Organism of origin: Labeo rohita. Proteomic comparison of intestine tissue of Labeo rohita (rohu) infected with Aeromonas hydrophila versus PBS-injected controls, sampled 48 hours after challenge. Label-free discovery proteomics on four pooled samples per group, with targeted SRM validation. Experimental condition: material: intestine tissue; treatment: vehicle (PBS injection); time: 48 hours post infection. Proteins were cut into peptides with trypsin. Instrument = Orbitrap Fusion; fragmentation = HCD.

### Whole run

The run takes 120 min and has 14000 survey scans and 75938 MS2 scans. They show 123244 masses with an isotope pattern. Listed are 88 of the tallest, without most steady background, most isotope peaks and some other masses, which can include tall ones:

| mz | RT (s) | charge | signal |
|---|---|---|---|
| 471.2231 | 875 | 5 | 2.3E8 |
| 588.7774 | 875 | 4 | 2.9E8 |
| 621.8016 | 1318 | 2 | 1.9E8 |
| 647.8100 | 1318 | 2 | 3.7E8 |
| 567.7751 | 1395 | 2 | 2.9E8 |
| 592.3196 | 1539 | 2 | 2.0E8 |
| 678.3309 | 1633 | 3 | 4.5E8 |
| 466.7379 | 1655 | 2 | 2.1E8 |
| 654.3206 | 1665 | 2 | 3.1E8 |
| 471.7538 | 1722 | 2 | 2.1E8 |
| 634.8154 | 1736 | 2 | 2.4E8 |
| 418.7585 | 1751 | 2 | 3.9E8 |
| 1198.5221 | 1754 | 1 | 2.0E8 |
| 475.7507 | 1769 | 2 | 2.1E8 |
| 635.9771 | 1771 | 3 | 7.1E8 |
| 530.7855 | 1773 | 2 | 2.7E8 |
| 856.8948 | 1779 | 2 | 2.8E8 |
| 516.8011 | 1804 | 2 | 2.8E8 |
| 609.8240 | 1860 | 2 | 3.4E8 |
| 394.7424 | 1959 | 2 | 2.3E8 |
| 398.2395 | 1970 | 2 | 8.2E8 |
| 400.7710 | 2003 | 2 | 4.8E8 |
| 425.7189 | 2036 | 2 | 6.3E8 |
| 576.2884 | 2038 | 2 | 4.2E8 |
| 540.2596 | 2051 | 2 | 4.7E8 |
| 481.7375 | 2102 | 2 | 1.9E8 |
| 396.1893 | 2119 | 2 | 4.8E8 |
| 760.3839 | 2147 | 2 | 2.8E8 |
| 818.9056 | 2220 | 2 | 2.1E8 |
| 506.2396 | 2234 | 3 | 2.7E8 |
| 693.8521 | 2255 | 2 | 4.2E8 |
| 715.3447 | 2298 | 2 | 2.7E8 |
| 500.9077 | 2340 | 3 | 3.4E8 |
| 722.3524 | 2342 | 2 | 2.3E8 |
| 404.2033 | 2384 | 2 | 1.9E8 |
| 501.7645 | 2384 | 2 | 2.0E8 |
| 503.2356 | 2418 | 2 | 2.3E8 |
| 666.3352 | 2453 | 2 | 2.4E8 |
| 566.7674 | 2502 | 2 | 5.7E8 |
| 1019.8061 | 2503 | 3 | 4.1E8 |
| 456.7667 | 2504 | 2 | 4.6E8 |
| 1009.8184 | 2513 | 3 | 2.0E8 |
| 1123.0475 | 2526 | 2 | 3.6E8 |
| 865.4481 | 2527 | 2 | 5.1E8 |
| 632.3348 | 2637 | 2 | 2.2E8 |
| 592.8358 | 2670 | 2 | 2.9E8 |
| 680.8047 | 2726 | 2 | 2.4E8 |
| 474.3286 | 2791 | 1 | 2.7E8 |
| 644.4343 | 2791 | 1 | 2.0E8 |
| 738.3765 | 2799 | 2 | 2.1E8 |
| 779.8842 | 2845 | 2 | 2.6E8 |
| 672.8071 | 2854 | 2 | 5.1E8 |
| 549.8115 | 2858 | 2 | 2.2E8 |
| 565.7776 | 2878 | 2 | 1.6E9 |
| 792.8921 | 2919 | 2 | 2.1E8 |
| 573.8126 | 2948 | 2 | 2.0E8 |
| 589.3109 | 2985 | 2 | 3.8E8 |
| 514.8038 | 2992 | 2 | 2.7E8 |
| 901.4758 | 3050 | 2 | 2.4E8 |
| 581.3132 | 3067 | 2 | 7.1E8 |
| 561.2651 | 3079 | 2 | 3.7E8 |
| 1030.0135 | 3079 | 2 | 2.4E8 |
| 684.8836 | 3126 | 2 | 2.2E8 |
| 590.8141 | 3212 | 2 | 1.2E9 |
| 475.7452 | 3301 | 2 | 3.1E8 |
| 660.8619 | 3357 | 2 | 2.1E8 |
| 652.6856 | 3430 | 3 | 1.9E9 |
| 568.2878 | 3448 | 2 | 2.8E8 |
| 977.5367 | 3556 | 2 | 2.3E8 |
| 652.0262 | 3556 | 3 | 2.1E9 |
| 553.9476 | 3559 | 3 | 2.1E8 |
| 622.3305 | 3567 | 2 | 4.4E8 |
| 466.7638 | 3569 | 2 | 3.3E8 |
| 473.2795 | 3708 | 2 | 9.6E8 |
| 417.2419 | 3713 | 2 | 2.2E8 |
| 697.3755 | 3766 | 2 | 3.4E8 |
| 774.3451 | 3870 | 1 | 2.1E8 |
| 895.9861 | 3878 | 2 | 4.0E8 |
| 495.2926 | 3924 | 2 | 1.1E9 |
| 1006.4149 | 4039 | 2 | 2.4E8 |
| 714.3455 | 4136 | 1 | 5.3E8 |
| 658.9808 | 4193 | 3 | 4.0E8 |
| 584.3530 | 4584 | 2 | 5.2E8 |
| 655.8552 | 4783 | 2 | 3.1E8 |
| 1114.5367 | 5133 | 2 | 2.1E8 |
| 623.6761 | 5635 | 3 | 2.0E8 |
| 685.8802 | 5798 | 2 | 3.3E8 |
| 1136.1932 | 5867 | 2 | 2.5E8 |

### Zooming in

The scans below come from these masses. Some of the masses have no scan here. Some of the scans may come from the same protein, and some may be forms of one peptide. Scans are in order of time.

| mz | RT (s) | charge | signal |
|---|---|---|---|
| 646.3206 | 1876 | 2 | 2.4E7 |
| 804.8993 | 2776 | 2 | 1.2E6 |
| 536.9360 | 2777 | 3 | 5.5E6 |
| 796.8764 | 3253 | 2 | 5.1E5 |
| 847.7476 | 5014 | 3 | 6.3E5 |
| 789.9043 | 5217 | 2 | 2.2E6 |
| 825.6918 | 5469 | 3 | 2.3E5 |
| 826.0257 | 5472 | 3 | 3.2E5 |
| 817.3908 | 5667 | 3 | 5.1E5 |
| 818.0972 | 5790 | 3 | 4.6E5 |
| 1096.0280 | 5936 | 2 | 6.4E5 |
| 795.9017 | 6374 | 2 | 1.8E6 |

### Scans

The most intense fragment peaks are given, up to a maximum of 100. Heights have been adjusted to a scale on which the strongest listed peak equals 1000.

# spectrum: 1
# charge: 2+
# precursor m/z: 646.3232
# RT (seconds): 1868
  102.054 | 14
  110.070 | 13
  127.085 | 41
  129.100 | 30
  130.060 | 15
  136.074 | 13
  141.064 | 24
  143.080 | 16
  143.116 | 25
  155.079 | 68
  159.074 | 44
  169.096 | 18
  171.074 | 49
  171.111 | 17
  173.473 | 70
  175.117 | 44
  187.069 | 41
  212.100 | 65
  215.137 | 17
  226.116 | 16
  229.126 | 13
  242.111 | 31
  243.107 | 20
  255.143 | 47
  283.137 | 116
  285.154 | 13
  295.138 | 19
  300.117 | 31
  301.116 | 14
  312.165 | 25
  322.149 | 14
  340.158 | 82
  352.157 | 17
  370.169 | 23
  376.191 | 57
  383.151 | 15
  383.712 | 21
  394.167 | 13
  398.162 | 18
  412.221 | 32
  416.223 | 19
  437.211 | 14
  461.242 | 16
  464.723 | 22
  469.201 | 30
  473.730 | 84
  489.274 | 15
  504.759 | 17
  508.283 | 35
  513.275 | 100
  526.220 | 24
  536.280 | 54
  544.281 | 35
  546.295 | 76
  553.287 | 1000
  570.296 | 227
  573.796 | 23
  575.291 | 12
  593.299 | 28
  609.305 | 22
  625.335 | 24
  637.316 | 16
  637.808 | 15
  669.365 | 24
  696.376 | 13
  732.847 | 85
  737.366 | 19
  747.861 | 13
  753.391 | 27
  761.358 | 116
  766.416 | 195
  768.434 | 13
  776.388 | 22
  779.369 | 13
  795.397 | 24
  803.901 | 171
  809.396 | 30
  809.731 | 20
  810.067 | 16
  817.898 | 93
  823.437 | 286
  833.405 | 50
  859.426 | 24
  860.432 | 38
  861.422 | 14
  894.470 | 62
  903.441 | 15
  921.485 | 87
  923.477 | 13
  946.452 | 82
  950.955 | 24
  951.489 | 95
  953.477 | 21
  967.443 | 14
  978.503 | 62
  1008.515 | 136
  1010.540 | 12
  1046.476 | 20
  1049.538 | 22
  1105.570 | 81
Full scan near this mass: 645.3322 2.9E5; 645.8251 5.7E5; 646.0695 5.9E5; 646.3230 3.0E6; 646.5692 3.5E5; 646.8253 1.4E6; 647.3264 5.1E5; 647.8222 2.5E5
Identified fragments: 127.085 -> a2; 155.079 -> b2; 175.117 -> y1; 242.111 -> b3; 376.191 -> y8-17(2+); 416.223 -> y4; 513.275 -> y5; 570.296 -> y6; 609.305 -> y14-17(2+); 637.316 -> precursor-18(2+); 637.808 -> precursor-17(2+); 761.358 -> b10-18; 779.369 -> b10
Top candidate: GPSGPAGTPGPPGSR
Match probability: 0.65
From: Collagen alpha-1(XXVII) chain B-like protein (ROHU_023361, A0A498MSU5), if the peptide is right

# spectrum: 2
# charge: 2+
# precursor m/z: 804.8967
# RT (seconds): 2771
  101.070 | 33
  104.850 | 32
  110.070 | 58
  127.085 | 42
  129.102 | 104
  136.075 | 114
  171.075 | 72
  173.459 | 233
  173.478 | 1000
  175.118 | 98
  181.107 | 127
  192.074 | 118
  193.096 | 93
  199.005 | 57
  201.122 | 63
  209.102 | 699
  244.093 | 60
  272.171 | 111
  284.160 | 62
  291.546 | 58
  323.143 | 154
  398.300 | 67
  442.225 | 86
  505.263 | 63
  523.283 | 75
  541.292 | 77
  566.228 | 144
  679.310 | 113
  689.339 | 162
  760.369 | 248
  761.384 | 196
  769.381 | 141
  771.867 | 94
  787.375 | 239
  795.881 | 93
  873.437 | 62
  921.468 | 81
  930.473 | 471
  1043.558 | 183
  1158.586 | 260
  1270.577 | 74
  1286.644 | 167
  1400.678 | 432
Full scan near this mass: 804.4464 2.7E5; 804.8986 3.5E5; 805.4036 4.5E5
Identified fragments: 101.070 -> imm. Q; 110.070 -> imm. H; 175.118 -> y1; 181.107 -> a2; 209.102 -> b2; 244.093 -> QD internal; 272.171 -> y2; 323.143 -> b3; 566.228 -> b5; 679.310 -> b6; 689.339 -> y6; 760.369 -> y7; 769.381 -> y14(2+); 795.881 -> precursor-18(2+); 930.473 -> y9; 1043.558 -> y10; 1158.586 -> y11; 1286.644 -> y12; 1400.678 -> y13
Top candidate: AHNQDLGLAGSC[Carbamidomethyl]LPR
Match probability: 0.99
From: Collagen alpha-2(IV) chain-like protein (ROHU_029126, A0A498LX83)

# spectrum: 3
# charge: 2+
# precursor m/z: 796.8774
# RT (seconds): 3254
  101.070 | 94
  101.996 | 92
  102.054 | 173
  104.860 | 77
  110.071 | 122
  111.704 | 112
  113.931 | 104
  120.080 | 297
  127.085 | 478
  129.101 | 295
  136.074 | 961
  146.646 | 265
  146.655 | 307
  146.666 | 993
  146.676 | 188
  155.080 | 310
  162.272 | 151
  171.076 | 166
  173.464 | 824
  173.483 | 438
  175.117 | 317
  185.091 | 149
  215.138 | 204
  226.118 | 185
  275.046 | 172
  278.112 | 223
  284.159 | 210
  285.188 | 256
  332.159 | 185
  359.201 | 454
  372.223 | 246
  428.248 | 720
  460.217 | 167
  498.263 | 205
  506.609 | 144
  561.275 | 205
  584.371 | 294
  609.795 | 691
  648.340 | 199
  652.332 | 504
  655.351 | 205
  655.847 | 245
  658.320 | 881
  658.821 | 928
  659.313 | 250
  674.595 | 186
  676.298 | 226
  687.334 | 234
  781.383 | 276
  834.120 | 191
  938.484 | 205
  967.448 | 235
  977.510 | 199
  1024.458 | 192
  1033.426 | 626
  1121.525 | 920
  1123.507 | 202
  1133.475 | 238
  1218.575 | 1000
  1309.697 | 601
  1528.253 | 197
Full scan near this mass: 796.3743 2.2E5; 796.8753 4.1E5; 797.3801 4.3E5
Identified fragments: 102.054 -> imm. E; 136.074 -> imm. Y; 175.117 -> y1; 278.112 -> b3; 498.263 -> y4; 561.275 -> y10(2+); 609.795 -> y11(2+); 652.332 -> y6; 658.320 -> y12(2+); 658.821 -> y12(2+) M+1; 781.383 -> y7; 967.448 -> y8; 1024.458 -> y9; 1121.525 -> y10; 1218.575 -> y11
Top candidate: YGGPPPGWEGPPPER
Match probability: 0.99
From: APOBEC1 complementation factor (H4Q32_016873, A0ABQ8M781)
Another precursor seems to contribute: SPFQVGVGEGC[Carbamidomethyl]DPSR [z=2] - 185.091 -> b2; 332.159 -> b3; 359.201 -> y3; 460.217 -> b4; 1033.426 -> y10

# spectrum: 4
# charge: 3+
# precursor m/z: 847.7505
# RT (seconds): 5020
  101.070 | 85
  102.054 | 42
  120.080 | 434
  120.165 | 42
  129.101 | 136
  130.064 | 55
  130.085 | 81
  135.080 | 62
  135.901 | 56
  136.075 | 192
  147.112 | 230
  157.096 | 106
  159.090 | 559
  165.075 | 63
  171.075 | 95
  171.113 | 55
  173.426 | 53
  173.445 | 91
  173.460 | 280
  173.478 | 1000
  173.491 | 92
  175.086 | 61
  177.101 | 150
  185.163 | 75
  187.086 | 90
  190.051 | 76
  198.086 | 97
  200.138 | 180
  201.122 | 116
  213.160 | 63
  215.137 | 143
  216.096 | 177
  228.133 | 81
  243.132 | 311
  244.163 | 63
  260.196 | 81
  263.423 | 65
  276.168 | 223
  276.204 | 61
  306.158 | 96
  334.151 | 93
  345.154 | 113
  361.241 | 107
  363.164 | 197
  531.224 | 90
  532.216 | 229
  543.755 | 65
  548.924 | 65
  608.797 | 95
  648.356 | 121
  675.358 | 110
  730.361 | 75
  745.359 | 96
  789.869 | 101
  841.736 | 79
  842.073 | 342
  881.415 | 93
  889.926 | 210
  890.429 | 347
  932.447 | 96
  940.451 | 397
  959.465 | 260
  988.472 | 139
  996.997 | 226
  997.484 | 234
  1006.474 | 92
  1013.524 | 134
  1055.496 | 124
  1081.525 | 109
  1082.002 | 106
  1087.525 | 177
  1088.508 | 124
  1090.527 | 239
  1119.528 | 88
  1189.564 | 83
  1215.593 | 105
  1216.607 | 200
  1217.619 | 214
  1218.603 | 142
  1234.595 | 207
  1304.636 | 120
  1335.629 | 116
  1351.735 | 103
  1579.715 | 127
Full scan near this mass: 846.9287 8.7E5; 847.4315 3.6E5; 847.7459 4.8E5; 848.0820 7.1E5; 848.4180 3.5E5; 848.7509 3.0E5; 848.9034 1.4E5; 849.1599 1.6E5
Identified fragments: 101.070 -> a1; 102.054 -> imm. E; 120.080 -> imm. F; 129.101 -> y1-18; 130.085 -> y1-17; 147.112 -> y1; 159.090 -> imm. W; 198.086 -> b2-18; 201.122 -> SI internal; 215.137 -> LT internal; 216.096 -> b2; 260.196 -> y2; 306.158 -> FW-28 internal; 334.151 -> FW internal; 345.154 -> b3-18; 361.241 -> y3; 363.164 -> b3; 531.224 -> b4-18; 532.216 -> b4-17; 608.797 -> y11-18(2+); 648.356 -> y6; 745.359 -> b6-18; 789.869 -> y14(2+); 841.736 -> precursor-18(3+); 842.073 -> precursor-17(3+); 881.415 -> y16-17(2+); 889.926 -> y16(2+); 890.429 -> y16(2+) M+1; 940.451 -> y17(2+); 959.465 -> y9; 988.472 -> y18-17(2+); 996.997 -> y18(2+); 1081.525 -> y19-17(2+); 1082.002 -> b19-18(2+); 1087.525 -> y10; 1189.564 -> b10-17; 1216.607 -> y11-18; 1217.619 -> y11-18 M+1; 1234.595 -> y11; 1335.629 -> y12
Top candidate: QSFWLTSIDQTFQSSHSAETLK
Match probability: 0.99
From: Collagen alpha-2(IV) chain-like protein (ROHU_029126, A0A498LX83)

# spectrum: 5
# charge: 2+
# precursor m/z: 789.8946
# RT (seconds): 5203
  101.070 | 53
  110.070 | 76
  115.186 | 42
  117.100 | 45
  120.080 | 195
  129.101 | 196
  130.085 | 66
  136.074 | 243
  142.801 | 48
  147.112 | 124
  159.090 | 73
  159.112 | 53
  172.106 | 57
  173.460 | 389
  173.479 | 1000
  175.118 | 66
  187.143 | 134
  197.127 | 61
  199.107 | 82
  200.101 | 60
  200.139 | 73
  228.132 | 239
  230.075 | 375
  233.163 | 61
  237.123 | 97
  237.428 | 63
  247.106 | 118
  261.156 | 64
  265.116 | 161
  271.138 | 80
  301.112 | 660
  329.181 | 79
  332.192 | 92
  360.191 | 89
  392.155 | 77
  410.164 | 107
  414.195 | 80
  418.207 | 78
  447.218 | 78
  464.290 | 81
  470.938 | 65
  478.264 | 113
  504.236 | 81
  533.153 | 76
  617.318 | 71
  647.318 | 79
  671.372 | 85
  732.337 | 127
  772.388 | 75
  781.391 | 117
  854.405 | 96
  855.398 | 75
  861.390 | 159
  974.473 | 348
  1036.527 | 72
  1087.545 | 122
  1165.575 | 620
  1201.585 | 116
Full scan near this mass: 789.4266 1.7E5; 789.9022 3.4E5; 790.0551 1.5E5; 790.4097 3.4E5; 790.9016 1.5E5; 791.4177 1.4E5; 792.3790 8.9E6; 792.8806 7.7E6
Identified fragments: 120.080 -> imm. F; 129.101 -> y1-18; 130.085 -> y1-17; 147.112 -> y1; 230.075 -> b2; 301.112 -> b3; 414.195 -> b4; 478.264 -> y4; 854.405 -> y7; 1165.575 -> y10
Top candidate: DNAIPTIFDNPSFK
Match probability: 0.90
From: 52 kDa repressor of the inhibitor of the protein kinase (H4Q32_022242, A0ABQ8MA27)
Another precursor seems to contribute: YTLNILEDLGDGQK [z=2] - 265.116 -> b2; 332.192 -> y3; 447.218 -> y4; 504.236 -> y5; 617.318 -> y6; 861.390 -> y8; 974.473 -> y9

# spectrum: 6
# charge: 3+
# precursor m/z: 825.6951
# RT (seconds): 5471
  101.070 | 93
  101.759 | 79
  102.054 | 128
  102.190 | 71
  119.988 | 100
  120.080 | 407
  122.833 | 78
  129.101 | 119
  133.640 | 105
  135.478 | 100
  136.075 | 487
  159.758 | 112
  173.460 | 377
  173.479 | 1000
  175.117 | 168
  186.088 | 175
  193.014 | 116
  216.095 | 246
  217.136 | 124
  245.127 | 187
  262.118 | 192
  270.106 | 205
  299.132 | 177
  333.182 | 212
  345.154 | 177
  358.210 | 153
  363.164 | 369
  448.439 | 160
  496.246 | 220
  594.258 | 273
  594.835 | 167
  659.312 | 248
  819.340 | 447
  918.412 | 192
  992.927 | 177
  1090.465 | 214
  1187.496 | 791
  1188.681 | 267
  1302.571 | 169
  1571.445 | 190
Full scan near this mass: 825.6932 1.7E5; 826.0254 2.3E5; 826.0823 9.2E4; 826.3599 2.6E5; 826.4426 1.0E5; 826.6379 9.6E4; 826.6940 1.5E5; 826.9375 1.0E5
Identified fragments: 120.080 -> imm. F; 136.075 -> imm. Y; 175.117 -> y1; 216.095 -> NT internal; 245.127 -> y2-17; 262.118 -> b2; 270.106 -> PGD internal; 333.182 -> y3; 345.154 -> b3-18; 358.210 -> PFL internal; 363.164 -> b3; 496.246 -> y4; 594.258 -> y10(2+); 659.312 -> y5; 819.340 -> y6; 918.412 -> y7; 1090.465 -> y9; 1187.496 -> y10
Top candidate: FNTMPFLYC[Carbamidomethyl]NPGDVC[Carbamidomethyl]YYASR
Match probability: 0.99
From: Collagen alpha-2(IV) chain-like protein (ROHU_029126, A0A498LX83)

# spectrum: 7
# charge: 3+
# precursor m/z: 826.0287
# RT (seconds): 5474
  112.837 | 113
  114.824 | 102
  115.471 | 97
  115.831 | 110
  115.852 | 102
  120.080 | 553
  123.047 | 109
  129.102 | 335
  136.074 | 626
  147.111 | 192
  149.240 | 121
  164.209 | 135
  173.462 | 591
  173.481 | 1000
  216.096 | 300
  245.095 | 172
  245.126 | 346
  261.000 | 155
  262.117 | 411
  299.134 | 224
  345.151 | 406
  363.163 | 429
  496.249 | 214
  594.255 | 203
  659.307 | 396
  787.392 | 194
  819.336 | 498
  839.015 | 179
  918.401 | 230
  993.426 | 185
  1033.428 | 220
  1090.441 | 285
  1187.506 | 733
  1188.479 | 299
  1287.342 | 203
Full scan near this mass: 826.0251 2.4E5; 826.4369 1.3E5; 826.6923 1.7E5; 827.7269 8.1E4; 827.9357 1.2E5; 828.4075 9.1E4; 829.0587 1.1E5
Identified fragments: 120.080 -> imm. F; 136.074 -> imm. Y; 216.096 -> NT internal; 245.095 -> b2-17; 245.126 -> y2-17; 262.117 -> b2; 345.151 -> b3-18; 363.163 -> b3; 496.249 -> y4; 594.255 -> y10(2+); 659.307 -> y5; 819.336 -> y6; 918.401 -> y7; 1033.428 -> y8; 1090.441 -> y9; 1187.506 -> y10
Top candidate: FNTMPFLYC[Carbamidomethyl]NPGDVC[Carbamidomethyl]YYASR isolated at M+1
Match probability: 0.90
From: Collagen alpha-2(IV) chain-like protein (ROHU_029126, A0A498LX83)

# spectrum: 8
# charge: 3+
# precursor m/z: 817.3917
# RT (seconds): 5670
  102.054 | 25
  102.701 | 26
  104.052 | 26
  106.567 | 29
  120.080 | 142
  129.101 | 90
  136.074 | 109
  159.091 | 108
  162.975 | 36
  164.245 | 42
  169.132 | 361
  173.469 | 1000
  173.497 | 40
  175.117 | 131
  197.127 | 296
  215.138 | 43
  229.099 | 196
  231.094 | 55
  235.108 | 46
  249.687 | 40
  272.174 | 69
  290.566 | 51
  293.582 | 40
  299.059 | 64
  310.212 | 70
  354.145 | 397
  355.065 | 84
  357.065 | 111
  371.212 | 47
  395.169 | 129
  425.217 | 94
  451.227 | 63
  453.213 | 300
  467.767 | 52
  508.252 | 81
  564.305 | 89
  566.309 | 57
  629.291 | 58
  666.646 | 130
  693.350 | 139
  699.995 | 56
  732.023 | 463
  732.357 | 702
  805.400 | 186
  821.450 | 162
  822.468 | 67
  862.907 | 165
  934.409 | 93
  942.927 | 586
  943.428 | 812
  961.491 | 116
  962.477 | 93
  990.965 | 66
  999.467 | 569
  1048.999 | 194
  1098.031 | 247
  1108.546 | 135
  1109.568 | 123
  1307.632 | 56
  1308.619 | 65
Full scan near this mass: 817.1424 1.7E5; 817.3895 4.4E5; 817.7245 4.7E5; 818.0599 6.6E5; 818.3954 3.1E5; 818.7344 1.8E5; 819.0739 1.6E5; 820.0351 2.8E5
Identified fragments: 102.054 -> imm. E; 120.080 -> imm. F; 175.117 -> y1; 229.099 -> a2; 310.212 -> IPV internal; 354.145 -> b3; 425.217 -> a4; 451.227 -> y3; 453.213 -> b4; 467.767 -> y7(2+); 564.305 -> y4; 693.350 -> y5; 732.023 -> y18(3+); 732.357 -> y18(3+) M+1; 805.400 -> y13(2+); 821.450 -> y6; 862.907 -> y14(2+); 934.409 -> y15-17(2+); 942.927 -> y15(2+); 943.428 -> y15(2+) M+1; 990.965 -> y16-17(2+); 999.467 -> y16(2+); 1048.999 -> y17(2+); 1307.632 -> y10
Top candidate: C[Pyro-carbamidomethyl]IPVIC[Carbamidomethyl]DSSKEDEIKELFER
Match probability: 0.70
From: Dehydrogenase reductase SDR family member 1 (ROHU_013461, A0A498L4Y6), if the peptide is right

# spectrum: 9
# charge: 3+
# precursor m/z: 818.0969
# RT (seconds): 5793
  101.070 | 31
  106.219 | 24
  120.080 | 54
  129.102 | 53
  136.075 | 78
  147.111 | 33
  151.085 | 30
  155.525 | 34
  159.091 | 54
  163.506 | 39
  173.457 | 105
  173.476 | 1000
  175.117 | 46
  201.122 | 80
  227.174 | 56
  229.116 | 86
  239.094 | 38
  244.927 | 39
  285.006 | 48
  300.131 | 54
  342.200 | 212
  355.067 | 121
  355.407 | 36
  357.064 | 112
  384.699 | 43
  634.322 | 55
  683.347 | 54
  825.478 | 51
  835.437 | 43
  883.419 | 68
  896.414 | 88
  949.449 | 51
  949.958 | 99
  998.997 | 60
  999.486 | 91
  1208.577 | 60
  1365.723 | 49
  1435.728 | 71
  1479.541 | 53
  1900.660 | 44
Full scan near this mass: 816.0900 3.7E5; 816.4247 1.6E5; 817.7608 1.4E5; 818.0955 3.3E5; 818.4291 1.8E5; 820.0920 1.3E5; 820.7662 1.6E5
Identified fragments: 101.070 -> imm. Q; 120.080 -> imm. F; 129.102 -> y1-18; 136.075 -> imm. Y; 147.111 -> y1; 201.122 -> a2; 229.116 -> b2; 300.131 -> NNA internal; 342.200 -> b3; 634.322 -> y5; 835.437 -> y15(2+); 883.419 -> y16-18(2+); 896.414 -> y7; 949.449 -> y17(2+); 949.958 -> y17(2+) M+1; 998.997 -> y18(2+); 1208.577 -> y10; 1435.728 -> y13
Top candidate: LDLLVNNAYAGVQAIFDNMNKK isolated at M+1
Match probability: 0.90
From: Dehydrogenase reductase SDR family member 1 (ROHU_013461, A0A498L4Y6)

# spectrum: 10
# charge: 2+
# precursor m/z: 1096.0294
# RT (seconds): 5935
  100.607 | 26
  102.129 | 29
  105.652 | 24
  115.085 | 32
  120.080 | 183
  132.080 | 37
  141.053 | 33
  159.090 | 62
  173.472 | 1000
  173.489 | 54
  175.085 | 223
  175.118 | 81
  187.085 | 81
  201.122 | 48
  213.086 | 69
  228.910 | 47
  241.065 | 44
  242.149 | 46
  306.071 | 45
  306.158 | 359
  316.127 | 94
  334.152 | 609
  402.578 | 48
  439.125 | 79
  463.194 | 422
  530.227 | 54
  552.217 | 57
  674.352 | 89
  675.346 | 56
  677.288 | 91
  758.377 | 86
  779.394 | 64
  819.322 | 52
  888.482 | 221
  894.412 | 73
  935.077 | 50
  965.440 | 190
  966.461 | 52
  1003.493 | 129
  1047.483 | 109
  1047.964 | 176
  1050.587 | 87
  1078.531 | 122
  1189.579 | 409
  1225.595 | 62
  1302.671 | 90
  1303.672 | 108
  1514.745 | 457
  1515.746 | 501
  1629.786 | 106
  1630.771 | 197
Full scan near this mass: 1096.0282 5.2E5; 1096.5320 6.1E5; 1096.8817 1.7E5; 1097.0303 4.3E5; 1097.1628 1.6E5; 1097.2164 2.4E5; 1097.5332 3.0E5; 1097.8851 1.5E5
Identified fragments: 120.080 -> imm. F; 159.090 -> imm. W; 175.118 -> y1; 213.086 -> DP internal; 306.158 -> a2; 316.127 -> WE internal; 334.152 -> b2; 463.194 -> b3; 674.352 -> y6; 677.288 -> b5; 888.482 -> y8; 1189.579 -> y10; 1302.671 -> y11; 1303.672 -> y11 M+1; 1514.745 -> y13; 1515.746 -> y13 M+1; 1629.786 -> y14
Top candidate: FWEVDPDIWDTINNTGLR
Match probability: 0.99
From: Dehydrogenase reductase SDR family member 1 (ROHU_013461, A0A498L4Y6)

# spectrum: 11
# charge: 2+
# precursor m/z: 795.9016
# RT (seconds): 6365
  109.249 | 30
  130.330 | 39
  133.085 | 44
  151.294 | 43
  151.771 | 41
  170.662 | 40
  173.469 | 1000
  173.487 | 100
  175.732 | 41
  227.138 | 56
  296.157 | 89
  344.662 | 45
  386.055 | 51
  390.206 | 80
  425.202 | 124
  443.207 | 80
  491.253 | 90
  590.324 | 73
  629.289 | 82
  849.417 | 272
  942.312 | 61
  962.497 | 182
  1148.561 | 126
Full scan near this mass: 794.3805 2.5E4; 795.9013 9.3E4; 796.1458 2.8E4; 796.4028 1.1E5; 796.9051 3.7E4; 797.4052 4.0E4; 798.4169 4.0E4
Identified fragments: 227.138 -> b2; 296.157 -> b3-18; 390.206 -> y4; 425.202 -> b4-18; 443.207 -> b4; 491.253 -> y5; 590.324 -> y6; 629.289 -> b5; 849.417 -> y8; 962.497 -> y9; 1148.561 -> y10
Top candidate: [Acetyl]-ALSEWIC[Carbamidomethyl]VVTGASR
Match probability: 0.99
From: Dehydrogenase reductase SDR family member 1 (ROHU_013461, A0A498L4Y6)

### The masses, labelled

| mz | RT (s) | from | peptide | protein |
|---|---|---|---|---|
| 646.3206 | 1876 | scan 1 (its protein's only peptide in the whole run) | GPSGPAGTPGPPGSR (uncertain) | Collagen alpha-1(XXVII) chain B-like protein (A0A498MSU5), if the peptide is right (rests on one peptide) |
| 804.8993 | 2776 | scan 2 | AHNQDLGLAGSC[Carbamidomethyl]LPR | Collagen alpha-2(IV) chain-like protein (A0A498LX83) |
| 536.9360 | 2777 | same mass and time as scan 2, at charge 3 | AHNQDLGLAGSC[Carbamidomethyl]LPR | Collagen alpha-2(IV) chain-like protein (A0A498LX83) |
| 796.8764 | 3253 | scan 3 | YGGPPPGWEGPPPER | APOBEC1 complementation factor (A0ABQ8M781) |
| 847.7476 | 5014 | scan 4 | QSFWLTSIDQTFQSSHSAETLK | Collagen alpha-2(IV) chain-like protein (A0A498LX83) |
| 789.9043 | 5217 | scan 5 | DNAIPTIFDNPSFK | 52 kDa repressor of the inhibitor of the protein kinase (A0ABQ8MA27) |
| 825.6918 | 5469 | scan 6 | FNTMPFLYC[Carbamidomethyl]NPGDVC[Carbamidomethyl]YYASR | Collagen alpha-2(IV) chain-like protein (A0A498LX83) |
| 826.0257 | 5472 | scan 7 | FNTMPFLYC[Carbamidomethyl]NPGDVC[Carbamidomethyl]YYASR isolated at M+1 | Collagen alpha-2(IV) chain-like protein (A0A498LX83) |
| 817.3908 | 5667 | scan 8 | C[Pyro-carbamidomethyl]IPVIC[Carbamidomethyl]DSSKEDEIKELFER (uncertain) | Dehydrogenase reductase SDR family member 1 (A0A498L4Y6), if the peptide is right |
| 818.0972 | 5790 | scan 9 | LDLLVNNAYAGVQAIFDNMNKK isolated at M+1 | Dehydrogenase reductase SDR family member 1 (A0A498L4Y6) |
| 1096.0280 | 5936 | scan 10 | FWEVDPDIWDTINNTGLR | Dehydrogenase reductase SDR family member 1 (A0A498L4Y6) |
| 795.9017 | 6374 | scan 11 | [Acetyl]-ALSEWIC[Carbamidomethyl]VVTGASR | Dehydrogenase reductase SDR family member 1 (A0A498L4Y6) |

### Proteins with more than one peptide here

- Scans 2, 4, 6 and 7: 3 peptides of Collagen alpha-2(IV) chain-like protein (ROHU_029126, A0A498LX83). These scans cover residues 1350-1384 and 1496-1517 of its 1535 residues.
- Scans 9, 10 and 11: 3 peptides of Dehydrogenase reductase SDR family member 1 (ROHU_013461, A0A498L4Y6). These scans cover residues 2-15 and 84-123 of its 310 residues. Scan 8 may belong here too.